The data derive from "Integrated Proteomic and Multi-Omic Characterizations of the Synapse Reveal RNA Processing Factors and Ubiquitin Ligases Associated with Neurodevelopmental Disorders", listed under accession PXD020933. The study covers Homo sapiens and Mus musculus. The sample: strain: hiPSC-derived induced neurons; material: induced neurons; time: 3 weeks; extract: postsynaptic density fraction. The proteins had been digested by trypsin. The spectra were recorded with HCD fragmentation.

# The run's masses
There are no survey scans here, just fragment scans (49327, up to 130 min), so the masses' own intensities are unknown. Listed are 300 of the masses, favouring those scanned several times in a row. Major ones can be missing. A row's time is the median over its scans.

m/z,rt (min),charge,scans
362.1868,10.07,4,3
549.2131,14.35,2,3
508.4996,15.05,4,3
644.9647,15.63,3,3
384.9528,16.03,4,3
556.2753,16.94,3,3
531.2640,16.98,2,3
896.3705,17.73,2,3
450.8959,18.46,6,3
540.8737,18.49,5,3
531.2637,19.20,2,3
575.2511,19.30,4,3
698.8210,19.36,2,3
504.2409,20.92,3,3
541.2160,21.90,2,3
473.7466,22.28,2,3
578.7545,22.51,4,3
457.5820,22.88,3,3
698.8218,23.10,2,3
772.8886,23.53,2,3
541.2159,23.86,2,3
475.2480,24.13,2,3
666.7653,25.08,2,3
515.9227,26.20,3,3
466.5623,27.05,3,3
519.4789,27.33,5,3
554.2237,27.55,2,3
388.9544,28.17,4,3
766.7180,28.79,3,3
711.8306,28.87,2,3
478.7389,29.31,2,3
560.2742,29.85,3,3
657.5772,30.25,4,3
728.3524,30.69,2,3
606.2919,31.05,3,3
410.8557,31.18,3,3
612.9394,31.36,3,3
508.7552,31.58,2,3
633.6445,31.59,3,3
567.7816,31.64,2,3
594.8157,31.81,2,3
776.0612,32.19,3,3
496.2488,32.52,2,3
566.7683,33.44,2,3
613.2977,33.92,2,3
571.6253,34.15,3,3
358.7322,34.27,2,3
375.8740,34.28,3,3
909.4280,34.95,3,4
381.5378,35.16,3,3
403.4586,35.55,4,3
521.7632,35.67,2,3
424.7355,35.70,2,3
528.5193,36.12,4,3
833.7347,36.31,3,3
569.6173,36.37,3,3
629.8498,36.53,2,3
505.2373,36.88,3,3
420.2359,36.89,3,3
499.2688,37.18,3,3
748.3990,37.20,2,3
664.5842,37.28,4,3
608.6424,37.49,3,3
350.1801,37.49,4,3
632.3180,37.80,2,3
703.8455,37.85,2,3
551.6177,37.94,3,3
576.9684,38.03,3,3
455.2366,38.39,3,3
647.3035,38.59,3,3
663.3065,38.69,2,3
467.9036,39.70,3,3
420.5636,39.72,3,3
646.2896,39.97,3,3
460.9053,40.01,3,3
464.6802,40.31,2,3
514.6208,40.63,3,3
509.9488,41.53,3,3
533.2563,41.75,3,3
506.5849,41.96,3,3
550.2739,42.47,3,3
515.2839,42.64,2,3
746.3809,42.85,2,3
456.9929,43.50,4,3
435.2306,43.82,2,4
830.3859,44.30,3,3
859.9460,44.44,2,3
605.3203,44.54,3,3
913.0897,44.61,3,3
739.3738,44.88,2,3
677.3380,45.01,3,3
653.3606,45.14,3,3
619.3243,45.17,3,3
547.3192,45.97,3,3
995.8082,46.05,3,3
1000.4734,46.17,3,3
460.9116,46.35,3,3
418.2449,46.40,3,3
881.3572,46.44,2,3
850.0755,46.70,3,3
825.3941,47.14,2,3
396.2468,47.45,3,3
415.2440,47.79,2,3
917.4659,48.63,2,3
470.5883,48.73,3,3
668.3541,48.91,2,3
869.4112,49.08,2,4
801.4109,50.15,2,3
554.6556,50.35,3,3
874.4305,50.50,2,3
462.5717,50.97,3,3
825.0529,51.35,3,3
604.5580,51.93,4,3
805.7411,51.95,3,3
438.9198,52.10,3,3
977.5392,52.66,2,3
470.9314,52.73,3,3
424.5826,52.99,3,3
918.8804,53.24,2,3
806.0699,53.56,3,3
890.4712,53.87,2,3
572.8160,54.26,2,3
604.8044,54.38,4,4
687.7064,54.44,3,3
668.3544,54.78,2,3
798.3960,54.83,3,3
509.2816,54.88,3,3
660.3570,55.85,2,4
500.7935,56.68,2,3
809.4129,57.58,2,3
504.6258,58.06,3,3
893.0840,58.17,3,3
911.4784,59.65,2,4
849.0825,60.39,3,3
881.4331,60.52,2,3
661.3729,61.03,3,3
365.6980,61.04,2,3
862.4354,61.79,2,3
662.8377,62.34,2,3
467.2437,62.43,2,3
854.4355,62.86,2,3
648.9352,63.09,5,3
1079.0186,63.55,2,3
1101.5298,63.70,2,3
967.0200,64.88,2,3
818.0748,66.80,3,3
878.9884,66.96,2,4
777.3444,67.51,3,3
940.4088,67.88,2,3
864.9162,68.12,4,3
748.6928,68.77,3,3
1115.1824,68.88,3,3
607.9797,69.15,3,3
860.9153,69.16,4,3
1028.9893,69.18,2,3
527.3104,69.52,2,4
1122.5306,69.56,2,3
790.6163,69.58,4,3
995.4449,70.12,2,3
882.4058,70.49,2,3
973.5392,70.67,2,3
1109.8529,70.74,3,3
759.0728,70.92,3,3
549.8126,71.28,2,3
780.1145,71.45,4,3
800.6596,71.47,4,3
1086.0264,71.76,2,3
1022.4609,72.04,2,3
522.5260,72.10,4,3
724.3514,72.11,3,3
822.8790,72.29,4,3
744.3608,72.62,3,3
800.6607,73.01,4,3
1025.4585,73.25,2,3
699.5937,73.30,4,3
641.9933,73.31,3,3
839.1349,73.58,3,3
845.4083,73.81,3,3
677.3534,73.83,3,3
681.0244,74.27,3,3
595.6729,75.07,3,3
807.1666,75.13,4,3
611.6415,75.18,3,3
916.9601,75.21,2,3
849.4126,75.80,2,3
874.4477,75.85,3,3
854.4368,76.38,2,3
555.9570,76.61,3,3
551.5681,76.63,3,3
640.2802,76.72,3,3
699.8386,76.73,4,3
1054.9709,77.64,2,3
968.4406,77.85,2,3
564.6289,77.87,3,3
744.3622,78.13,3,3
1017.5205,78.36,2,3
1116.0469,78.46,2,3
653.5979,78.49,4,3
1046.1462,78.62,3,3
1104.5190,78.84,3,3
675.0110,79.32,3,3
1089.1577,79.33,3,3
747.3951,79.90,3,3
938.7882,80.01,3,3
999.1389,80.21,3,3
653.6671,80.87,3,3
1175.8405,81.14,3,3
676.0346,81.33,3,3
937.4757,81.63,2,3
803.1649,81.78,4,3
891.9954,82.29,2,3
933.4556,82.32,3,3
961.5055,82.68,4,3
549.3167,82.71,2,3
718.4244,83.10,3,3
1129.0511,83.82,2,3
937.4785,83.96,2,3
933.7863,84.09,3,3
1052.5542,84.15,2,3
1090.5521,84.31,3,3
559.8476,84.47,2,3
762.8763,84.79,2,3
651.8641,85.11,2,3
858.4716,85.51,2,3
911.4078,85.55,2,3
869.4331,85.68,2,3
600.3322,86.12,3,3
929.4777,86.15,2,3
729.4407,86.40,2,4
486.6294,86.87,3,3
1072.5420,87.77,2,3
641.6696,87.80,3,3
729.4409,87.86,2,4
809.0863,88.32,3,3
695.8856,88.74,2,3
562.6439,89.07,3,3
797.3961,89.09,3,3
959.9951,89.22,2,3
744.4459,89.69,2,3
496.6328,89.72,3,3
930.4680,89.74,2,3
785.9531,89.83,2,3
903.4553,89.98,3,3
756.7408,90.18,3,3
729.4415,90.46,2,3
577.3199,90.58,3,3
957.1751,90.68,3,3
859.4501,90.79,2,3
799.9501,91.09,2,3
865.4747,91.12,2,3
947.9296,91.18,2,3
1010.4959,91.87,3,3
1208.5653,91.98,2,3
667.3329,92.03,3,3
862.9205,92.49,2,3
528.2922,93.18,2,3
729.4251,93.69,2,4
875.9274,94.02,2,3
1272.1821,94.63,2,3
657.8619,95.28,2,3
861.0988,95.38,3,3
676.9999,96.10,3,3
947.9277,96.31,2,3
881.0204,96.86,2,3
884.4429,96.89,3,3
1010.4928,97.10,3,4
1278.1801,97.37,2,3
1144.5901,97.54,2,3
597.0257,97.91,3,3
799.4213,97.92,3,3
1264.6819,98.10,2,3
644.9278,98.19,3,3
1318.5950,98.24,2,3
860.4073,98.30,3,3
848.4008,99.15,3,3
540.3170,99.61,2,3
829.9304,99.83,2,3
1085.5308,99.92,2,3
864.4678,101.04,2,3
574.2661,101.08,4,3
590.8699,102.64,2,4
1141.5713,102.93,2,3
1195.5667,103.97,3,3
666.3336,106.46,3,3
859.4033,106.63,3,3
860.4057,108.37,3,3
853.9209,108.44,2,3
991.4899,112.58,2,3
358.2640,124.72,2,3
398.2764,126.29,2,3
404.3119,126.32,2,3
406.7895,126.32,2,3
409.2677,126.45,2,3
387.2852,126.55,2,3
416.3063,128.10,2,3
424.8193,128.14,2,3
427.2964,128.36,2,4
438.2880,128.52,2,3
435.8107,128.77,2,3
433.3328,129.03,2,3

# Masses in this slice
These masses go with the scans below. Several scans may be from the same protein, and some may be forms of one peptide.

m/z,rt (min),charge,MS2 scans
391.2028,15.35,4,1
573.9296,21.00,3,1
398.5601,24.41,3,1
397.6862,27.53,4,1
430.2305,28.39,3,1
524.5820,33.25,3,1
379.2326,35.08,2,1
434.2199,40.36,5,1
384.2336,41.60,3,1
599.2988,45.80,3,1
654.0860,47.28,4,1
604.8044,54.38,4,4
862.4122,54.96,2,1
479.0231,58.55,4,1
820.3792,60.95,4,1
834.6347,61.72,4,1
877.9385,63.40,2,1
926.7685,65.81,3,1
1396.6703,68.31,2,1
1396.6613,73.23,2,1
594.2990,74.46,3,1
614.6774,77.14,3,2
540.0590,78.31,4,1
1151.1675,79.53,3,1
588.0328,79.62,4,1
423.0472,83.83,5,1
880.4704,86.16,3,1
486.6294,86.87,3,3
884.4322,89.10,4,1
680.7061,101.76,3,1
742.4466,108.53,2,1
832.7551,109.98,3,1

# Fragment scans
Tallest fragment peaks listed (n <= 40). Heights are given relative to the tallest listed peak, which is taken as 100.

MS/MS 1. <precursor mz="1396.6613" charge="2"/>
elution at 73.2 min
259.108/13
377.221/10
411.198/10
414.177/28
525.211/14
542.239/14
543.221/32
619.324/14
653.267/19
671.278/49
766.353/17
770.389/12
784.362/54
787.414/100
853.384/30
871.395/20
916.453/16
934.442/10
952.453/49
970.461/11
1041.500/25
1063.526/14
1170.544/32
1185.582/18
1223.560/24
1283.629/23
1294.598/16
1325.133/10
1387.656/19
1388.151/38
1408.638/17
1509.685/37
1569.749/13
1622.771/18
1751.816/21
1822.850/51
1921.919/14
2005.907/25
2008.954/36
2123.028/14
What it could be:
1. [Acetyl]-AYHEQLSVAEITNAC[Carbamidomethyl]FEPANQMVK (0.90)
Protein: Tubulin alpha-1A chain (TUBA1A, Q71U36) (or a close relative)
Fragment ions:
m/z 259.108: b(2)-18
m/z 377.221: y(3)
m/z 411.198: internal PANQ
m/z 414.177: b(3)
m/z 525.211: b(4)-18
m/z 542.239: internal PANQM
m/z 543.221: b(4)
m/z 619.324: y(5)
m/z 653.267: b(5)-18
m/z 671.278: b(5)
m/z 766.353: b(6)-18
m/z 770.389: y(7)-17
m/z 784.362: b(6)
m/z 787.414: y(7)
m/z 853.384: b(7)-18
m/z 871.395: b(7)
m/z 916.453: y(8)
m/z 952.453: b(8)-18
m/z 970.461: b(8)
m/z 1041.500: b(9)
m/z 1063.526: y(9)
m/z 1170.544: b(10)
m/z 1223.560: y(10)
m/z 1283.629: b(11)
m/z 1294.598: y(11)
m/z 1387.656: prec-18(2+)
m/z 1388.151: prec-17(2+)
m/z 1408.638: y(12)
m/z 1509.685: y(13)
m/z 1569.749: b(14)
m/z 1622.771: y(14)
m/z 1751.816: y(15)
m/z 1822.850: y(16)
m/z 1921.919: y(17)
m/z 2005.907: b(17)
m/z 2008.954: y(18)

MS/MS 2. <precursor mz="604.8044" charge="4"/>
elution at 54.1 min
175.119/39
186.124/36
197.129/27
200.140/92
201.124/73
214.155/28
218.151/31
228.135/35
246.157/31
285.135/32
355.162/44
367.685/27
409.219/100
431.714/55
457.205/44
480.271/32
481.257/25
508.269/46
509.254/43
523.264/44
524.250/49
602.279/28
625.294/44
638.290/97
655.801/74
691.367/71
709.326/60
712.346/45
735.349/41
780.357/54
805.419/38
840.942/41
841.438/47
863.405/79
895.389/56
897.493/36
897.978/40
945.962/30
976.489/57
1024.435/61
What it could be:
1. QLFHPEQLITGKEDAAN[Deamidated]NYAR (0.60)
2. QLFHPEQLITGKEDAANN[Deamidated]YAR (0.40)
The site of the modification is ambiguous.
Protein: Tubulin alpha-1A chain (TUBA1A, Q71U36) (or a close relative)
Fragment ions for the leading candidate:
m/z 175.119: y(1)
m/z 186.124: internal GK
m/z 214.155: a(2)
m/z 246.157: y(2)
m/z 285.135: internal FH
m/z 355.162: y(6)(2+)
m/z 367.685: b(6)-18(2+)
m/z 409.219: y(3)
m/z 431.714: b(7)-18(2+)
m/z 508.269: b(4)-18
m/z 509.254: b(4)-17
m/z 523.264: y(4)
m/z 638.290: y(5)
m/z 655.801: y(12)(2+)
m/z 709.326: y(6)
m/z 712.346: y(13)(2+)
m/z 735.349: b(6)-17
m/z 780.357: y(7)
m/z 863.405: b(7)-17
m/z 895.389: y(8)
m/z 945.962: y(17)(2+)
m/z 976.489: b(8)-17
m/z 1024.435: y(9)

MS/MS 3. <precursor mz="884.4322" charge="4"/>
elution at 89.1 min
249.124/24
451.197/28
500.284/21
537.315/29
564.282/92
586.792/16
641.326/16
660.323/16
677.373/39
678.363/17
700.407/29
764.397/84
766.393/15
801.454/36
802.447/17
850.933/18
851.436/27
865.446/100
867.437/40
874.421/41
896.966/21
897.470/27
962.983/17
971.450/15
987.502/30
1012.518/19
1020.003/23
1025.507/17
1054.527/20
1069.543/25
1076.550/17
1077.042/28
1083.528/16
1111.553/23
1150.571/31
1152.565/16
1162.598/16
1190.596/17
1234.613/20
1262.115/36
What it could be:
1. KLADQC[Carbamidomethyl]TGLQGFLVFHSFGGGTGSGFTSLLM[Oxidation]ER (0.90)
Protein: Tubulin alpha-1A chain (TUBA1A, Q71U36) (or a close relative)
Fragment ions:
m/z 249.124: internal FT
m/z 451.197: y(3)
m/z 500.284: y(4)-64
m/z 564.282: y(4)
m/z 586.792: b(11)(2+)
m/z 660.323: b(12)(2+)
m/z 677.373: y(5)
m/z 764.397: y(6)
m/z 766.393: b(14)(2+)
m/z 801.454: y(7)-64
m/z 865.446: y(7)
m/z 874.421: b(8)
m/z 987.502: b(9)
m/z 1012.518: y(8)
m/z 1025.507: b(18)(2+)
m/z 1069.543: y(9)
m/z 1152.565: b(22)-18(2+)
m/z 1262.115: b(25)(2+)

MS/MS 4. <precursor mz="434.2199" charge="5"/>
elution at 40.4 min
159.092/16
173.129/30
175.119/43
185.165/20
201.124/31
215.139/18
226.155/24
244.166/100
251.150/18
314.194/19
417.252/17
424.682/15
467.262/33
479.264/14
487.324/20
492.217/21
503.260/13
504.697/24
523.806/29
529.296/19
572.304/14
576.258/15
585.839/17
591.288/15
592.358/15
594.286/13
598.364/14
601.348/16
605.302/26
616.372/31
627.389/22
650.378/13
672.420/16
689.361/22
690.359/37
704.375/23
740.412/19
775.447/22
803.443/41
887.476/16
What it could be:
1. HGKYMAC[Carbamidomethyl]C[Carbamidomethyl]LLYRGDVVPK (0.90)
Protein: Tubulin alpha-1A chain (TUBA1A, Q71U36) (or a close relative)
Fragment ions:
m/z 226.155: y(2)-18
m/z 244.166: y(2)
m/z 424.682: b(7)(2+)
m/z 467.262: y(8)(2+)
m/z 504.697: b(8)(2+)
m/z 523.806: y(9)(2+)

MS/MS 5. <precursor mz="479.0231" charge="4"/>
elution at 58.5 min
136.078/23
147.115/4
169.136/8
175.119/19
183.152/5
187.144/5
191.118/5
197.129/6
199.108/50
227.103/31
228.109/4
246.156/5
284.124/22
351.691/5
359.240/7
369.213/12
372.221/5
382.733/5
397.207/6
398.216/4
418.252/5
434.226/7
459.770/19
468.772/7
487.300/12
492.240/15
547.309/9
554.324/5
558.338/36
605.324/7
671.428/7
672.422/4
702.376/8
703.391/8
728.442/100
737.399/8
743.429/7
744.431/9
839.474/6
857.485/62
What it could be:
1. RIHFPLATYAPVISAEK (0.99)
Protein: Tubulin alpha-1A chain (TUBA1A, Q71U36) (or a close relative)
Fragment ions:
m/z 136.078: Imm-Y
m/z 147.115: y(1)
m/z 372.221: y(7)(2+)
m/z 382.733: b(6)(2+)
m/z 418.252: b(7)(2+)
m/z 434.226: y(4)
m/z 459.770: b(8)-18(2+)
m/z 468.772: b(8)(2+)
m/z 547.309: y(5)
m/z 554.324: b(4)
m/z 743.429: y(7)

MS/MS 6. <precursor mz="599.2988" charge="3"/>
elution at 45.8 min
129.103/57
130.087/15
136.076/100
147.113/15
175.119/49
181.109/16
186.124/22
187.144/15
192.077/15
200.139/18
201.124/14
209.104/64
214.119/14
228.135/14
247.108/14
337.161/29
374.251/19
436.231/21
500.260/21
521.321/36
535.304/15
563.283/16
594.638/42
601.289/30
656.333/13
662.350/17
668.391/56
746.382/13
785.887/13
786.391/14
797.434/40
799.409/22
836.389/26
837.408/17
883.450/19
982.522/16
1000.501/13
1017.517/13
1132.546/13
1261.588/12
What it could be:
1. AHQVVEDGYEFFAKR (0.99)
Protein: Serine/threonine-protein phosphatase PP1-alpha catalytic subunit (PPP1CA, P62136) (or a close relative)
Fragment ions:
m/z 136.076: Imm-Y
m/z 175.119: y(1)
m/z 181.109: a(2)
m/z 200.139: internal AK
m/z 209.104: b(2)
m/z 228.135: internal QV
m/z 337.161: b(3)
m/z 374.251: y(3)
m/z 436.231: b(4)
m/z 500.260: y(8)-18(2+)
m/z 521.321: y(4)
m/z 535.304: b(5)
m/z 668.391: y(5)
m/z 785.887: y(13)-17(2+)
m/z 786.391: y(13)-17(2+) 13C
m/z 797.434: y(6)
m/z 836.389: b(8)
m/z 1017.517: y(8)
m/z 1132.546: y(9)
m/z 1261.588: y(10)

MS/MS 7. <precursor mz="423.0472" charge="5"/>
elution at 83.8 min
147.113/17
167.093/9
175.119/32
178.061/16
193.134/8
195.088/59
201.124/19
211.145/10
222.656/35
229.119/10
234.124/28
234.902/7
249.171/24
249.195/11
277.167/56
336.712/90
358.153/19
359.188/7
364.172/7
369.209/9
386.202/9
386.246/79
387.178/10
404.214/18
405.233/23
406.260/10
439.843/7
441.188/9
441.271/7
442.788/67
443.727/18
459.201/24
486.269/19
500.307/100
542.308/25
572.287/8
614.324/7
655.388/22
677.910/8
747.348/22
What it could be:
1. GHYTIGKEIIDLVLDRIR (0.99)
Protein: Tubulin alpha-1A chain (TUBA1A, Q71U36) (or a close relative)
Fragment ions:
m/z 167.093: a(2)
m/z 175.119: y(1)
m/z 195.088: b(2)
m/z 201.124: internal ID-28
m/z 222.656: y(3)(2+)
m/z 229.119: internal ID
m/z 336.712: y(5)(2+)
m/z 358.153: b(3)
m/z 386.246: y(6)(2+)
m/z 441.188: b(4)-18
m/z 441.271: internal IDLV
m/z 442.788: y(7)(2+)
m/z 443.727: b(8)(2+)
m/z 459.201: b(4)
m/z 500.307: y(8)(2+)
m/z 542.308: y(4)-17
m/z 572.287: b(5)
m/z 614.324: b(11)(2+)
m/z 655.388: y(5)-17
m/z 677.910: y(11)(2+)

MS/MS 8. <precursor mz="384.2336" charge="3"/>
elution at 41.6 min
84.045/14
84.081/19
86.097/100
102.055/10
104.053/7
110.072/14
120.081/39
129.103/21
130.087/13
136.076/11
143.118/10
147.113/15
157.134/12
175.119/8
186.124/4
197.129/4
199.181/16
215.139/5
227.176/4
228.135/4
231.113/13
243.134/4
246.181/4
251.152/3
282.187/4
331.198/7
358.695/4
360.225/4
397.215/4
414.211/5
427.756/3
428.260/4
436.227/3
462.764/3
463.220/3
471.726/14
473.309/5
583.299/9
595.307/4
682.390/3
What it could be:
1. LLLETHLPSK (0.90)
Protein: Nucleolar protein 56 (NOP56, O00567)
Fragment ions:
m/z 84.045: Imm-E-18
m/z 84.081: Imm-K-17
m/z 86.097: Imm-L/I
m/z 102.055: Imm-E
m/z 110.072: Imm-H
m/z 129.103: y(1)-18
m/z 130.087: y(1)-17
m/z 147.113: y(1)
m/z 199.181: a(2)
m/z 215.139: internal LE-28
m/z 227.176: b(2)
m/z 243.134: internal LE
m/z 251.152: internal HL
m/z 331.198: y(3)
m/z 397.215: y(7)-18(2+)
m/z 462.764: y(8)(2+)
m/z 682.390: y(6)

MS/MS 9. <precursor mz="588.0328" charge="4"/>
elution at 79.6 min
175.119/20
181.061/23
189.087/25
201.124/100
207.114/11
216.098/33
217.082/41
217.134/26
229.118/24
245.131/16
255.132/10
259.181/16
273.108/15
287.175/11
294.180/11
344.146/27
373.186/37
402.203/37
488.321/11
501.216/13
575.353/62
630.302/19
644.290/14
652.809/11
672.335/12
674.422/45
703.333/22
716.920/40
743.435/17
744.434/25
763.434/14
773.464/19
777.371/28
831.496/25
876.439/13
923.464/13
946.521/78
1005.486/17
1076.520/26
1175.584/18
What it could be:
1. [Delta:H(2)C(2)]-IFDLQDWTQEDERDKDAAK (0.40)
Protein: Succinate--CoA ligase [ADP-forming] subunit beta, mitochondrial (SUCLA2, Q9P2R7), if the peptide is right
Fragment ions:
m/z 201.124: y(2)-17
m/z 259.181: a(2)
m/z 287.175: b(2)
m/z 402.203: b(3)
m/z 630.302: y(6)-17
m/z 644.290: y(11)-17(2+)
m/z 652.809: y(11)(2+)
m/z 703.333: y(12)(2+)

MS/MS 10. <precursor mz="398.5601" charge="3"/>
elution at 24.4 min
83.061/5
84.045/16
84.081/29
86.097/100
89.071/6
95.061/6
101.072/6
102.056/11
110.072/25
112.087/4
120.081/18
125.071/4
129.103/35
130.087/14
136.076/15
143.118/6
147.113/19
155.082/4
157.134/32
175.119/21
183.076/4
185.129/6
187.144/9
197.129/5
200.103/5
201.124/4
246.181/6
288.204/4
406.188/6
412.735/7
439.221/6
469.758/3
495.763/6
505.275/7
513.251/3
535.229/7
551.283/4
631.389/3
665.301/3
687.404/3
What it could be:
1. ALANHNDLVVK (0.99)
Protein: Armadillo repeat-containing X-linked protein 1 (ARMCX1, Q9P291)
Fragment ions:
m/z 84.081: Imm-K-17
m/z 86.097: Imm-L/I
m/z 110.072: Imm-H
m/z 129.103: y(1)-18
m/z 130.087: y(1)-17
m/z 147.113: y(1)
m/z 157.134: a(2)
m/z 185.129: b(2)
m/z 246.181: y(2)
m/z 412.735: y(7)(2+)
m/z 469.758: y(8)(2+)
m/z 505.275: y(9)(2+)
m/z 687.404: y(6)

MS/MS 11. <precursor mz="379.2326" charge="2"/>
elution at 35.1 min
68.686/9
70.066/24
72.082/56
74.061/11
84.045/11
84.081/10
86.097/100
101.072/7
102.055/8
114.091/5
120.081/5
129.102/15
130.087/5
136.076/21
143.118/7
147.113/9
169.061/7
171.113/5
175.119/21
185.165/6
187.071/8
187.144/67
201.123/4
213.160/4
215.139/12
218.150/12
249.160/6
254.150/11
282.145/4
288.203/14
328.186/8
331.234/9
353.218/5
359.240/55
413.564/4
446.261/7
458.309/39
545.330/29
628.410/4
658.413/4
What it could be:
1. EGIVALR (0.99)
Protein: T-complex protein 1 subunit zeta (CCT6A, P40227)
Fragment ions:
m/z 72.082: Imm-V
m/z 84.045: Imm-E-18
m/z 86.097: Imm-L/I
m/z 102.055: a(1)
m/z 143.118: internal GI-28
m/z 169.061: b(2)-18
m/z 171.113: internal GI
m/z 175.119: y(1)
m/z 185.165: internal IV-28
m/z 187.071: b(2)
m/z 213.160: internal IV
m/z 282.145: b(3)-18
m/z 288.203: y(2)
m/z 359.240: y(3)
m/z 458.309: y(4)
m/z 628.410: y(6)

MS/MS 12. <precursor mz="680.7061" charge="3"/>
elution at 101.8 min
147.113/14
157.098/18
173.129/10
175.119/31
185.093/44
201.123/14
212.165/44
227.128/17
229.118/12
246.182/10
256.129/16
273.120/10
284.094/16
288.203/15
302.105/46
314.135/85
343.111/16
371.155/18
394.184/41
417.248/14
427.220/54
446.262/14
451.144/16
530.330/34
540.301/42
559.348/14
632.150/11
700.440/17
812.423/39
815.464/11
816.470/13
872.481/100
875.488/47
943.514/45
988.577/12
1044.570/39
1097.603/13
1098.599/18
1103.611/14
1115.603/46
What it could be:
1. [Acetyl]-AAELIANSLATAGDGLIELR (0.90)
Protein: Prohibitin 1 (PHB1, P35232)
Fragment ions:
m/z 157.098: a(2)
m/z 173.129: internal SL-28
m/z 175.119: y(1)
m/z 185.093: b(2)
m/z 201.123: internal SL
m/z 273.120: internal ANS
m/z 288.203: y(2)
m/z 314.135: b(3)
m/z 417.248: y(3)
m/z 427.220: b(4)
m/z 530.330: y(4)
m/z 540.301: b(5)
m/z 700.440: y(6)
m/z 812.423: b(8)
m/z 815.464: y(7)
m/z 872.481: y(8)
m/z 943.514: y(9)
m/z 1044.570: y(10)
m/z 1097.603: b(11)
m/z 1098.599: y(11)-17
m/z 1115.603: y(11)

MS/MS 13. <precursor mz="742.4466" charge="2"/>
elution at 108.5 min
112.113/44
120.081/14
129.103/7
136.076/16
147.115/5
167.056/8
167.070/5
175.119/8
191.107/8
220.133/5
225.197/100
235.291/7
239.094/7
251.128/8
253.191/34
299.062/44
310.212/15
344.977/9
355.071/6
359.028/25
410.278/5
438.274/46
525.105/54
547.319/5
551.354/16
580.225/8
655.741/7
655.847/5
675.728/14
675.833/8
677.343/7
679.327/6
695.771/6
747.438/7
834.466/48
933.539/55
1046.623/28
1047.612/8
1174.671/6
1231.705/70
What it could be:
1. [Delta:H(2)C(2)]-LIGQIVSSITASLR (0.85)
Protein: Tubulin alpha-1A chain (TUBA1A, Q71U36) (or a close relative)
Fragment ions:
m/z 112.113: a(1)
m/z 175.119: y(1)
m/z 225.197: a(2)
m/z 253.191: b(2)
m/z 310.212: b(3)
m/z 410.278: a(4)
m/z 438.274: b(4)
m/z 547.319: y(5)
m/z 551.354: b(5)
m/z 747.438: y(7)
m/z 834.466: y(8)
m/z 933.539: y(9)
m/z 1046.623: y(10)
m/z 1174.671: y(11)
m/z 1231.705: y(12)

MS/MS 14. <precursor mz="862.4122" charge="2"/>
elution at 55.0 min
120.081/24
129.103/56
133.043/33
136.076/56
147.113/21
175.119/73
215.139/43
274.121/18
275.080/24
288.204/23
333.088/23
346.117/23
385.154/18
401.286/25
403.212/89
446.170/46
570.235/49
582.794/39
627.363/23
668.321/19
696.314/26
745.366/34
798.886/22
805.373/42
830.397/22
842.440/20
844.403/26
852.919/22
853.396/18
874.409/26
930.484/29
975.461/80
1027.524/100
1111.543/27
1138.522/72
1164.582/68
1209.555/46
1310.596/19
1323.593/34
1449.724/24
What it could be:
1. IC[Carbamidomethyl]GDIHGQYYDLLR via the M+1 peak (0.90)
Protein: Serine/threonine-protein phosphatase PP1-alpha catalytic subunit (PPP1CA, P62136) (or a close relative)
Fragment ions:
m/z 133.043: Imm-C(cam)
m/z 136.076: Imm-Y
m/z 175.119: y(1)
m/z 274.121: b(2)
m/z 288.204: y(2)
m/z 333.088: internal C[Carbamidomethyl]GD
m/z 401.286: y(3)
m/z 446.170: b(4)
m/z 582.794: y(9)(2+)
m/z 668.321: a(6)
m/z 696.314: b(6)
m/z 805.373: y(13)(2+)
m/z 842.440: y(6)
m/z 852.919: prec-18(2+)
m/z 853.396: prec-17(2+)
m/z 1027.524: y(8)
m/z 1164.582: y(9)
m/z 1449.724: y(12)

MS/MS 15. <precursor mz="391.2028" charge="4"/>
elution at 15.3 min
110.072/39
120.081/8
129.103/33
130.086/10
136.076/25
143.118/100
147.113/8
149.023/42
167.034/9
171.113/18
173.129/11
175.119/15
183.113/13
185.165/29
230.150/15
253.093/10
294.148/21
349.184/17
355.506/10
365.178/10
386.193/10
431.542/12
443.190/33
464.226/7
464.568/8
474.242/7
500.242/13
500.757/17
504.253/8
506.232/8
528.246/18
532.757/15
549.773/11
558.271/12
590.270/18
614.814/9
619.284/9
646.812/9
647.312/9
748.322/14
What it could be:
1. GLVLDHGARHPDM[Oxidation]K (0.99)
Protein: T-complex protein 1 subunit zeta (CCT6A, P40227) (or a close relative)
Fragment ions:
m/z 110.072: Imm-H
m/z 129.103: y(1)-18
m/z 130.086: y(1)-17
m/z 143.118: a(2)
m/z 147.113: y(1)
m/z 171.113: b(2)
m/z 230.150: y(2)-64
m/z 253.093: internal DH
m/z 294.148: y(2)
m/z 355.506: y(9)(3+)
m/z 431.542: y(11)(3+)
m/z 464.226: y(8)(2+)
m/z 464.568: y(12)(3+)
m/z 500.757: y(9)-64(2+)
m/z 506.232: y(4)
m/z 532.757: y(9)(2+)
m/z 558.271: y(10)-64(2+)
m/z 590.270: y(10)(2+)
m/z 614.814: y(11)-64(2+)
m/z 646.812: y(11)(2+)
m/z 647.312: y(11)(2+) 13C

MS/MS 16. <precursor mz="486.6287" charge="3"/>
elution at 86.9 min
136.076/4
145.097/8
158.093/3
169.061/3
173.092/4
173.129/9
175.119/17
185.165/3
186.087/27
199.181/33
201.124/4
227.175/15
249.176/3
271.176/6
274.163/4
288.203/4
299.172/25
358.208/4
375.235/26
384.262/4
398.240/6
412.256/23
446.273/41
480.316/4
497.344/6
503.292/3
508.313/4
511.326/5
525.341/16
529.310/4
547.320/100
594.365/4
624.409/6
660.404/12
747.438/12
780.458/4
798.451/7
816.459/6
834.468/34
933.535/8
Compared with scan 13, the neutral mass is about 26.01 Da lighter. The peaks in common include scan 13's y(1), y(5), y(7), y(8) and y(9). Moved by the same mass: that scan's b(2) to 227.175, b(4) to 412.256, b(5) to 525.341.
What it could be:
1. LIGQIVSSITASLR (0.99)
Protein: Tubulin alpha-1A chain (TUBA1A, Q71U36) (or a close relative)
Fragment ions:
m/z 145.097: internal TA-28
m/z 158.093: y(1)-17
m/z 173.092: internal TA
m/z 173.129: internal SI-28
m/z 175.119: y(1)
m/z 186.087: internal GQ
m/z 199.181: a(2)
m/z 201.124: internal SI
m/z 227.175: b(2)
m/z 271.176: y(2)-17
m/z 274.163: y(5)(2+)
m/z 288.203: y(2)
m/z 299.172: internal IGQ
m/z 358.208: y(3)-17
m/z 375.235: y(3)
m/z 384.262: a(4)
m/z 398.240: internal GQIV
m/z 412.256: b(4)
m/z 446.273: y(4)
m/z 497.344: a(5)
m/z 508.313: b(5)-17
m/z 525.341: b(5)
m/z 529.310: y(5)-18
m/z 547.320: y(5)
m/z 624.409: b(6)
m/z 660.404: y(6)
m/z 747.438: y(7)
m/z 780.458: b(8)-18
m/z 816.459: y(8)-18
m/z 834.468: y(8)
m/z 933.535: y(9)

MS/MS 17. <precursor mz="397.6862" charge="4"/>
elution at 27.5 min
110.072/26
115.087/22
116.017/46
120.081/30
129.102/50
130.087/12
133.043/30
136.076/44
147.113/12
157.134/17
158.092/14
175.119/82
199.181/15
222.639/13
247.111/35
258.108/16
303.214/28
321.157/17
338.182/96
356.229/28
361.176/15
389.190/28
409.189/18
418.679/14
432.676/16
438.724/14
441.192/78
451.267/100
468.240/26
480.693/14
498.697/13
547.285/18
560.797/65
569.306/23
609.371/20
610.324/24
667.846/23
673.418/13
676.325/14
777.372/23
What it could be:
1. HGKYM[Oxidation]AC[Carbamidomethyl]C[Carbamidomethyl]LLYR (0.90)
Protein: Tubulin alpha-1A chain (TUBA1A, Q71U36) (or a close relative)
Fragment ions:
m/z 110.072: Imm-H
m/z 133.043: Imm-C(cam)
m/z 136.076: Imm-Y
m/z 158.092: y(1)-17
m/z 175.119: y(1)
m/z 321.157: y(2)-17
m/z 338.182: y(2)
m/z 432.676: b(7)(2+)
m/z 451.267: y(3)
m/z 468.240: b(4)-18

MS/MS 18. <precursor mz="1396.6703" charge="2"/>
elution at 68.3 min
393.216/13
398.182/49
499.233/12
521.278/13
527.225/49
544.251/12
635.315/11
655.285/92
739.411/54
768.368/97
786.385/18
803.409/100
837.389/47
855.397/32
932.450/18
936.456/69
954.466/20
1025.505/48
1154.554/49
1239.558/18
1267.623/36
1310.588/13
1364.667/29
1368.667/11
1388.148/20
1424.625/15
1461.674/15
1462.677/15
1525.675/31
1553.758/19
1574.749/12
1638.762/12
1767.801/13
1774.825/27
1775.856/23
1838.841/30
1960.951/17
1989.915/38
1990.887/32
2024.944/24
What it could be:
1. [Delta:H(2)C(2)]-AYHEQLSVAEITNAC[Carbamidomethyl]FEPANQM[Oxidation]VK (0.90)
Protein: Tubulin alpha-1A chain (TUBA1A, Q71U36) (or a close relative)
Fragment ions:
m/z 393.216: y(3)
m/z 398.182: b(3)
m/z 499.233: a(4)
m/z 521.278: y(4)
m/z 527.225: b(4)
m/z 635.315: y(5)
m/z 655.285: b(5)
m/z 739.411: y(7)-64
m/z 768.368: b(6)
m/z 786.385: y(7)-17
m/z 803.409: y(7)
m/z 837.389: b(7)-18
m/z 855.397: b(7)
m/z 932.450: y(8)
m/z 936.456: b(8)-18
m/z 954.466: b(8)
m/z 1025.505: b(9)
m/z 1154.554: b(10)
m/z 1239.558: y(10)
m/z 1267.623: b(11)
m/z 1310.588: y(11)
m/z 1368.667: b(12)
m/z 1388.148: prec-17(2+)
m/z 1424.625: y(12)
m/z 1461.674: y(13)-64
m/z 1462.677: y(13)-64 13C
m/z 1525.675: y(13)
m/z 1553.758: b(14)
m/z 1638.762: y(14)
m/z 1767.801: y(15)
m/z 1838.841: y(16)
m/z 1960.951: y(18)-64
m/z 1989.915: b(17)
m/z 2024.944: y(18)

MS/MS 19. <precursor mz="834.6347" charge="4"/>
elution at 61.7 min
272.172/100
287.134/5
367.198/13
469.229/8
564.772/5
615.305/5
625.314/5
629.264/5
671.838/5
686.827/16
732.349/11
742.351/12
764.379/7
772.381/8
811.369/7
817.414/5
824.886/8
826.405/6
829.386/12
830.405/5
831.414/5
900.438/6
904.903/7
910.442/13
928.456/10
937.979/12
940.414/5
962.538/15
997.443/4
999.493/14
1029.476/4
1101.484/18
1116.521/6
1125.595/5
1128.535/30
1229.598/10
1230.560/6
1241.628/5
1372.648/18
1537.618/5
What it could be:
1. AYHEQLSVAEITNAC[Carbamidomethyl]FEPANQMVK[Carbamidomethyl]C[Carbamidomethyl]DPR (0.70)
Protein: Tubulin alpha-1A chain (TUBA1A, Q71U36) (or a close relative), if the peptide is right
Fragment ions:
m/z 272.172: y(2)
m/z 287.134: internal TNA
m/z 564.772: b(10)(2+)
m/z 629.264: b(5)
m/z 671.838: b(12)(2+)
m/z 686.827: y(11)(2+)
m/z 732.349: y(5)
m/z 742.351: b(6)
m/z 764.379: b(14)(2+)
m/z 811.369: b(7)-18
m/z 824.886: y(13)(2+)
m/z 829.386: b(7)
m/z 831.414: y(6)
m/z 904.903: y(14)(2+)
m/z 910.442: b(8)-18
m/z 928.456: b(8)
m/z 940.414: y(15)(2+)
m/z 997.443: y(16)(2+)
m/z 999.493: b(9)
m/z 1128.535: b(10)
m/z 1241.628: b(11)
m/z 1372.648: y(11)

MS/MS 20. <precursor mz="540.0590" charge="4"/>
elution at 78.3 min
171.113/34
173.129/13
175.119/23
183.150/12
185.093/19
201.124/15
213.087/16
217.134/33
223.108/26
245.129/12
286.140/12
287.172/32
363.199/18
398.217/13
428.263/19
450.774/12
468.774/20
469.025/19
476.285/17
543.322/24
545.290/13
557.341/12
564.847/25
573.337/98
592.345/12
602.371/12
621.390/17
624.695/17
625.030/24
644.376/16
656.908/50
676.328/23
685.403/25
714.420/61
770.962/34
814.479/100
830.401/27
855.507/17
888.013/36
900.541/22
What it could be:
1. GIDPFSLDALSKEGIVALRR (0.99)
Protein: T-complex protein 1 subunit zeta (CCT6A, P40227)
Fragment ions:
m/z 171.113: b(2)
m/z 173.129: internal SL-28
m/z 175.119: y(1)
m/z 185.093: internal DP-28
m/z 201.124: internal SL
m/z 213.087: internal DP
m/z 217.134: internal PF-28
m/z 245.129: internal PF
m/z 286.140: b(3)
m/z 468.774: y(17)(4+)
m/z 469.025: y(17)(4+) 13C
m/z 543.322: y(15)(3+)
m/z 564.847: y(10)(2+)
m/z 592.345: y(16)(3+)
m/z 621.390: y(11)(2+)
m/z 624.695: y(17)(3+)
m/z 625.030: y(17)(3+) 13C
m/z 656.908: y(12)(2+)
m/z 714.420: y(13)(2+)
m/z 770.962: y(14)(2+)
m/z 814.479: y(15)(2+)
m/z 888.013: y(16)(2+)

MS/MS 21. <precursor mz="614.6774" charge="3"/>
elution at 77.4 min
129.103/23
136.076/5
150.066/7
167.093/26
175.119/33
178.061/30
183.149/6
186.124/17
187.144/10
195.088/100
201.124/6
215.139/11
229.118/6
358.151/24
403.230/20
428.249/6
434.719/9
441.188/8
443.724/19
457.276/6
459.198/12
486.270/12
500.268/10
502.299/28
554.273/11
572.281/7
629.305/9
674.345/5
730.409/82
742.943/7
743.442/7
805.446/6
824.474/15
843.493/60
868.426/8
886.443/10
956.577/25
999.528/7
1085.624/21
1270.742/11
Against scan 7, the neutral mass is about 269.19 Da lighter. The peaks in common include scan 7's b(2), b(3), b(4), b(5), b(8)(2+) and y(1).
What it could be:
1. GHYTIGKEIIDLVLDR (0.99)
Protein: Tubulin alpha-1A chain (TUBA1A, Q71U36) (or a close relative)
Fragment ions:
m/z 136.076: Imm-Y
m/z 167.093: a(2)
m/z 175.119: y(1)
m/z 186.124: internal GK
m/z 187.144: internal TI-28
m/z 195.088: b(2)
m/z 201.124: internal ID-28
m/z 215.139: internal TI
m/z 229.118: internal ID
m/z 358.151: b(3)
m/z 403.230: y(3)
m/z 428.249: internal IGKE
m/z 434.719: b(8)-18(2+)
m/z 441.188: b(4)-18
m/z 443.724: b(8)(2+)
m/z 459.198: b(4)
m/z 500.268: b(9)(2+)
m/z 502.299: y(4)
m/z 554.273: b(5)-18
m/z 572.281: b(5)
m/z 629.305: b(6)
m/z 730.409: y(6)
m/z 742.943: y(13)(2+)
m/z 743.442: y(13)(2+) 13C
m/z 824.474: y(14)(2+)
m/z 843.493: y(7)
m/z 868.426: b(8)-18
m/z 886.443: b(8)
m/z 956.577: y(8)
m/z 999.528: b(9)
m/z 1085.624: y(9)
m/z 1270.742: y(11)

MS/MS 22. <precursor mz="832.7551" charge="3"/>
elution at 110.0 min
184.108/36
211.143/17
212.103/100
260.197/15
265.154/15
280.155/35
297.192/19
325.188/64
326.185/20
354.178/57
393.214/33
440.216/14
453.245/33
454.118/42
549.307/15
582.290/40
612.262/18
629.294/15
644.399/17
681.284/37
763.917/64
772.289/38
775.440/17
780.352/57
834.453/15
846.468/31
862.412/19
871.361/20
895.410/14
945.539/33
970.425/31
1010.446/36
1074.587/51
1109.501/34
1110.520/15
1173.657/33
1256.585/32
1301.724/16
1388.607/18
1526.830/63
What it could be:
1. [Delta:H(2)C(2)]-NAIDDGC[Carbamidomethyl]VVPGAGAVEVAMAEALIK (0.90)
Protein: T-complex protein 1 subunit zeta (CCT6A, P40227)
Fragment ions:
m/z 184.108: a(2)
m/z 212.103: b(2)
m/z 260.197: y(2)
m/z 297.192: a(3)
m/z 325.188: b(3)
m/z 354.178: internal PGAGA
m/z 440.216: b(4)
m/z 453.245: internal PGAGAV
m/z 612.262: b(6)
m/z 644.399: y(6)
m/z 763.917: y(16)(2+)
m/z 772.289: b(7)
m/z 775.440: y(7)
m/z 846.468: y(8)
m/z 871.361: b(8)
m/z 945.539: y(9)
m/z 970.425: b(9)
m/z 1074.587: y(10)
m/z 1173.657: y(11)
m/z 1301.724: y(13)
m/z 1526.830: y(16)

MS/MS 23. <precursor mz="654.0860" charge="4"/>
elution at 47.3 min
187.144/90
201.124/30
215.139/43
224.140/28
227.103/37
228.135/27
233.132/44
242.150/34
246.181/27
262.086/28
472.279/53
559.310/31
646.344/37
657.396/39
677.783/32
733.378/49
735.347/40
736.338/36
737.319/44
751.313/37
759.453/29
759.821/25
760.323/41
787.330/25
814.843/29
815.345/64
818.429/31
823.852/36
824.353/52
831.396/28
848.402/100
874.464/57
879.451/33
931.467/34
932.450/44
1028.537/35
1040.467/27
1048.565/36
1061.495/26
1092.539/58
What it could be:
1. LQGDSEVKPEVSLGLEDC[Carbamidomethyl]PGVKEK (0.60)
Protein: Armadillo repeat-containing X-linked protein 1 (ARMCX1, Q9P291), if the peptide is right
Fragment ions:
m/z 224.140: b(2)-18
m/z 242.150: b(2)
m/z 657.396: y(6)
m/z 932.450: y(8)
m/z 1061.495: y(9)

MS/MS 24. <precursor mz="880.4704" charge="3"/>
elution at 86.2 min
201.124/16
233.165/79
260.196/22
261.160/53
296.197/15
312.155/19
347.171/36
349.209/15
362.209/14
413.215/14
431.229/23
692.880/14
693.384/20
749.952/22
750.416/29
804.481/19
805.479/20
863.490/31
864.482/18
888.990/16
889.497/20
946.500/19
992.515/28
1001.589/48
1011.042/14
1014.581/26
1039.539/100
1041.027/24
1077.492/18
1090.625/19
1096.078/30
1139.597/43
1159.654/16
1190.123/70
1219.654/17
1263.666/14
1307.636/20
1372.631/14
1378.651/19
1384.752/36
What it could be:
1. IFTSIGEDYDERVLPSITTEILK (0.99)
Protein: Prohibitin 1 (PHB1, P35232)
Fragment ions:
m/z 201.124: internal SI
m/z 233.165: a(2)
m/z 260.196: y(2)
m/z 261.160: b(2)
m/z 362.209: b(3)
m/z 431.229: b(4)-18
m/z 749.952: y(13)(2+)
m/z 888.990: y(15)(2+)
m/z 889.497: y(15)(2+) 13C
m/z 946.500: y(16)(2+)
m/z 1001.589: y(9)
m/z 1011.042: y(17)(2+)
m/z 1039.539: y(18)(2+)
m/z 1096.078: y(19)(2+)
m/z 1139.597: y(20)(2+)
m/z 1190.123: y(21)(2+)
m/z 1263.666: y(22)(2+)

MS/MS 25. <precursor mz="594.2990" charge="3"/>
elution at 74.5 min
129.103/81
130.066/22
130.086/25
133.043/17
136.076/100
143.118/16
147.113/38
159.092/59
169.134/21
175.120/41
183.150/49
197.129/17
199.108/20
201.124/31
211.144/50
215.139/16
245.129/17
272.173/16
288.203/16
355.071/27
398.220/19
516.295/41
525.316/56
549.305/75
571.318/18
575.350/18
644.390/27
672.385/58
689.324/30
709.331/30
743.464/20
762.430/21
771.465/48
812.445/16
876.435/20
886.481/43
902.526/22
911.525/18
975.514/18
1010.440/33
What it could be:
1. [Delta:H(2)C(2)]-RTIQFVDWC[Carbamidomethyl]PTGFK (0.75)
Protein: Tubulin alpha-1A chain (TUBA1A, Q71U36) (or a close relative), if the peptide is right
Fragment ions:
m/z 129.103: y(1)-18
m/z 130.086: y(1)-17
m/z 133.043: Imm-C(cam)
m/z 147.113: y(1)
m/z 159.092: Imm-W
m/z 525.316: b(4)
m/z 549.305: y(5)
m/z 644.390: a(5)
m/z 672.385: b(5)
m/z 709.331: y(6)
m/z 886.481: b(7)
m/z 1010.440: y(8)

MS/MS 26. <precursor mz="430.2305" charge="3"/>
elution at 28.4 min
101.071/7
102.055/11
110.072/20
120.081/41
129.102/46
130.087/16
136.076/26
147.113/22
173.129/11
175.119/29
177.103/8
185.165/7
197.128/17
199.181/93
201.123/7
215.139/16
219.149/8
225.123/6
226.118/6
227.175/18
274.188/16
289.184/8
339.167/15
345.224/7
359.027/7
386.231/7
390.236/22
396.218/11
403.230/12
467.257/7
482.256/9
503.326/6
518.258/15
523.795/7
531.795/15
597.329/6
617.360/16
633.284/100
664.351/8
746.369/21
What it could be: unassigned

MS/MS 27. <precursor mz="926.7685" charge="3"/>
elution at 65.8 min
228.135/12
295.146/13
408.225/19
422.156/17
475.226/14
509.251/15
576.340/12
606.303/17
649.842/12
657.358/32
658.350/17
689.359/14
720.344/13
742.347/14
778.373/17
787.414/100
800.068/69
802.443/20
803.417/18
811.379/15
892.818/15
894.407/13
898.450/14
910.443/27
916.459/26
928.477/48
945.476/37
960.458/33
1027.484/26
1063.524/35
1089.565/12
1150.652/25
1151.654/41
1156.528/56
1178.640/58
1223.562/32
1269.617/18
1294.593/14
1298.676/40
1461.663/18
What it could be: no peptide assigned

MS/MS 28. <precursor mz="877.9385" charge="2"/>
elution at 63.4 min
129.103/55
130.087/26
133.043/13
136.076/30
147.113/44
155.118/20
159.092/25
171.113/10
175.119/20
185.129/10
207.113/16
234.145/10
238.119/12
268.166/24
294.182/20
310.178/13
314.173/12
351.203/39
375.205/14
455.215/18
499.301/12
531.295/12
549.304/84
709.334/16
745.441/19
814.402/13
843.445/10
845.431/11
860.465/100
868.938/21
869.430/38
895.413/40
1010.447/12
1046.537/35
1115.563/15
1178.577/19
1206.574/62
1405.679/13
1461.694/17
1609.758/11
What it could be:
1. RTIQFVDWC[Carbamidomethyl]PTGFK (0.99)
Protein: Tubulin alpha-1A chain (TUBA1A, Q71U36) (or a close relative)
Fragment ions:
m/z 129.103: y(1)-18
m/z 130.087: y(1)-17
m/z 133.043: Imm-C(cam)
m/z 147.113: y(1)
m/z 159.092: Imm-W
m/z 294.182: y(2)
m/z 351.203: y(3)
m/z 375.205: internal QFV
m/z 499.301: b(4)
m/z 531.295: y(5)-18
m/z 549.304: y(5)
m/z 709.334: y(6)
m/z 745.441: b(6)
m/z 843.445: b(7)-17
m/z 860.465: b(7)
m/z 868.938: prec-18(2+)
m/z 869.430: prec-17(2+)
m/z 895.413: y(7)
m/z 1010.447: y(8)
m/z 1046.537: b(8)
m/z 1178.577: a(9)
m/z 1206.574: b(9)
m/z 1461.694: b(12)

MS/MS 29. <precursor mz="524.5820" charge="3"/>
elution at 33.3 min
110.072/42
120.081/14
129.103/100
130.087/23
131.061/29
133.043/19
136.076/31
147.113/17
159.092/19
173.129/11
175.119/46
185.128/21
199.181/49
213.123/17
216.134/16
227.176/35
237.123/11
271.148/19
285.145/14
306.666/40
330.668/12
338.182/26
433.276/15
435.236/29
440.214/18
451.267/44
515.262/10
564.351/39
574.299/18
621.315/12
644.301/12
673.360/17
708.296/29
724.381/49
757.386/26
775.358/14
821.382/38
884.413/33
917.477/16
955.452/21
Compared with scan 17, the neutral mass is about 15.99 Da lighter. Shared peaks include scan 17's y(1), y(2) and y(3).
What it could be:
1. HGKYMAC[Carbamidomethyl]C[Carbamidomethyl]LLYR (0.99)
Protein: Tubulin alpha-1A chain (TUBA1A, Q71U36) (or a close relative)
Fragment ions:
m/z 110.072: Imm-H
m/z 133.043: Imm-C(cam)
m/z 136.076: Imm-Y
m/z 175.119: y(1)
m/z 338.182: y(2)
m/z 451.267: y(3)
m/z 564.351: y(4)
m/z 724.381: y(5)
m/z 884.413: y(6)
m/z 955.452: y(7)

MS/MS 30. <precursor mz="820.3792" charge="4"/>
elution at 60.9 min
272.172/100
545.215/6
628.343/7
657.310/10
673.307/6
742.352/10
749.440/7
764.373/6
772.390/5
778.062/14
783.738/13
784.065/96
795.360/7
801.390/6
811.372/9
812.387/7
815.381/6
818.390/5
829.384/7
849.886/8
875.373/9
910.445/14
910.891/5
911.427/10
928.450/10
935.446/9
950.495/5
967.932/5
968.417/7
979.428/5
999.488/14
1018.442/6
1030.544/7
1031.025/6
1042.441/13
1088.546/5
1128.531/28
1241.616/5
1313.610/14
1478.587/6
What it could be:
1. AYHEQLSVAEITNAC[Carbamidomethyl]FEPANQMVKC[Carbamidomethyl]DPR (0.90)
Protein: Tubulin alpha-1A chain (TUBA1A, Q71U36) (or a close relative)
Fragment ions:
m/z 272.172: y(2)
m/z 657.310: y(5)-18
m/z 742.352: b(6)
m/z 764.373: b(14)(2+)
m/z 801.390: a(7)
m/z 811.372: b(7)-18
m/z 829.384: b(7)
m/z 910.445: b(8)-18
m/z 911.427: b(24)(3+)
m/z 928.450: b(8)
m/z 999.488: b(9)
m/z 1128.531: b(10)
m/z 1241.616: b(11)

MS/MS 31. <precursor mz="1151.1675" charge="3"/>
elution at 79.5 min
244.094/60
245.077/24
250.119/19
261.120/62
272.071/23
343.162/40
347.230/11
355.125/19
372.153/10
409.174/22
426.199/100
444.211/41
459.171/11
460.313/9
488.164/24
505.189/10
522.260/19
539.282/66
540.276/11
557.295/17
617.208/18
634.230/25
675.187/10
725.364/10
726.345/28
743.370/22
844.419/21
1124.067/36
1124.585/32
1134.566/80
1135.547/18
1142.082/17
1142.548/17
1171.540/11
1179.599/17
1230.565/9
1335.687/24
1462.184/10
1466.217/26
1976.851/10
What it could be:
1. DNLTLWTSDMQGDGEEQNKEALQDVEDENQ (0.90)
Fragment ions:
m/z 244.094: y(2)-17
m/z 245.077: internal ED
m/z 261.120: y(2)
m/z 343.162: b(3)
m/z 372.153: y(3)-18
m/z 426.199: b(4)-18
m/z 444.211: b(4)
m/z 459.171: internal DVED
m/z 488.164: y(4)-17
m/z 505.189: y(4)
m/z 539.282: b(5)-18
m/z 540.276: b(5)-17
m/z 557.295: b(5)
m/z 617.208: y(5)-17
m/z 634.230: y(5)
m/z 725.364: b(6)-18
m/z 726.345: b(6)-17
m/z 743.370: b(6)
m/z 844.419: b(7)

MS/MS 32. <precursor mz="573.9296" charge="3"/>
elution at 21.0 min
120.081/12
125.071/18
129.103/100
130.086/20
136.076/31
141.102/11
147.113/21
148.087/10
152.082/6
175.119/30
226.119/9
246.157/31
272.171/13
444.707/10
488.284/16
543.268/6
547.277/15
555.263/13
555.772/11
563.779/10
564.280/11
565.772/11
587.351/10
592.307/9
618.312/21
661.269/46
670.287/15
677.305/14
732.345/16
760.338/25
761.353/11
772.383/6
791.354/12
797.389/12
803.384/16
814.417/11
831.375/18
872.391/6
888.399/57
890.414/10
What it could be: not identified

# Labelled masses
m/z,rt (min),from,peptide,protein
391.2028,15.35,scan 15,GLVLDHGARHPDM[Oxidation]K,CCT6A (or a close relative)
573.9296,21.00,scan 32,not assigned,-
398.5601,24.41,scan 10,ALANHNDLVVK,ARMCX1
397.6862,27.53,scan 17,HGKYM[Oxidation]AC[Carbamidomethyl]C[Carbamidomethyl]LLYR,TUBA1A (or a close relative)
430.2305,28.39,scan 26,not assigned,-
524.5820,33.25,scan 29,HGKYMAC[Carbamidomethyl]C[Carbamidomethyl]LLYR,TUBA1A (or a close relative)
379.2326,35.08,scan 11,EGIVALR,CCT6A
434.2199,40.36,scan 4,HGKYMAC[Carbamidomethyl]C[Carbamidomethyl]LLYRGDVVPK,TUBA1A (or a close relative)
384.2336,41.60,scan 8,LLLETHLPSK,NOP56
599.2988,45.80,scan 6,AHQVVEDGYEFFAKR,PPP1CA (or a close relative)
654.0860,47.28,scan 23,LQGDSEVKPEVSLGLEDC[Carbamidomethyl]PGVKEK (uncertain),"ARMCX1, if the peptide is right"
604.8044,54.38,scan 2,QLFHPEQLITGKEDAAN[Deamidated]NYAR (site uncertain),TUBA1A (or a close relative)
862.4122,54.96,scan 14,IC[Carbamidomethyl]GDIHGQYYDLLR via the M+1 peak,PPP1CA (or a close relative)
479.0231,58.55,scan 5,RIHFPLATYAPVISAEK,TUBA1A (or a close relative)
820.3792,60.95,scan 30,AYHEQLSVAEITNAC[Carbamidomethyl]FEPANQMVKC[Carbamidomethyl]DPR,TUBA1A (or a close relative)
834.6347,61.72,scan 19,AYHEQLSVAEITNAC[Carbamidomethyl]FEPANQMVK[Carbamidomethyl]C[Carbamidomethyl]DPR (uncertain),"TUBA1A (or a close relative), if the peptide is right"
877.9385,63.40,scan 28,RTIQFVDWC[Carbamidomethyl]PTGFK,TUBA1A (or a close relative)
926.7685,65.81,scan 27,not assigned,-
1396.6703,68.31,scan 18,[Delta:H(2)C(2)]-AYHEQLSVAEITNAC[Carbamidomethyl]FEPANQM[Oxidation]VK,TUBA1A (or a close relative)
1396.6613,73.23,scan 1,[Acetyl]-AYHEQLSVAEITNAC[Carbamidomethyl]FEPANQMVK,TUBA1A (or a close relative)
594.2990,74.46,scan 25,[Delta:H(2)C(2)]-RTIQFVDWC[Carbamidomethyl]PTGFK (uncertain),"TUBA1A (or a close relative), if the peptide is right"
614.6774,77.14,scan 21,GHYTIGKEIIDLVLDR,TUBA1A (or a close relative)
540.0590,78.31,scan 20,GIDPFSLDALSKEGIVALRR,CCT6A
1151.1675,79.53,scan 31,DNLTLWTSDMQGDGEEQNKEALQDVEDENQ,-
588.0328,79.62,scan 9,[Delta:H(2)C(2)]-IFDLQDWTQEDERDKDAAK (only a guess),"SUCLA2, if the peptide is right"
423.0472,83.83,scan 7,GHYTIGKEIIDLVLDRIR,TUBA1A (or a close relative)
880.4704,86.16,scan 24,IFTSIGEDYDERVLPSITTEILK,PHB1
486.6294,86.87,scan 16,LIGQIVSSITASLR,TUBA1A (or a close relative)
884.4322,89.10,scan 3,KLADQC[Carbamidomethyl]TGLQGFLVFHSFGGGTGSGFTSLLM[Oxidation]ER,TUBA1A (or a close relative)
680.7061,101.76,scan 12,[Acetyl]-AAELIANSLATAGDGLIELR,PHB1
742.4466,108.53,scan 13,[Delta:H(2)C(2)]-LIGQIVSSITASLR,TUBA1A (or a close relative)
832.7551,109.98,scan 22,[Delta:H(2)C(2)]-NAIDDGC[Carbamidomethyl]VVPGAGAVEVAMAEALIK,CCT6A

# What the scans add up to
- Scans 1, 2, 3, 4, 5, 7, 13, 16, 17, 18, 21, 28, 29 and 30: 11 peptides of Tubulin alpha-1A chain (TUBA1A, Q71U36). These scans cover residues 85-156, 230-243, 264-326 and 339-352 of its 451 residues. Each could also come from a close relative. Scans 19 and 25 may belong here too.
- Scans 6 and 14: 2 peptides of Serine/threonine-protein phosphatase PP1-alpha catalytic subunit (PPP1CA, P62136). These scans cover residues 61-74 and 247-261 of its 330 residues. Each could also come from a close relative.
- Scans 11, 15, 20 and 22: 4 peptides of T-complex protein 1 subunit zeta (CCT6A, P40227). These scans cover residues 209-222, 296-315 and 400-424 of its 531 residues. 1 of the peptides could also come from a close relative.
- Scans 12 and 24: 2 peptides of Prohibitin 1 (PHB1, P35232). These scans cover residues 106-128 and 220-239 of its 272 residues.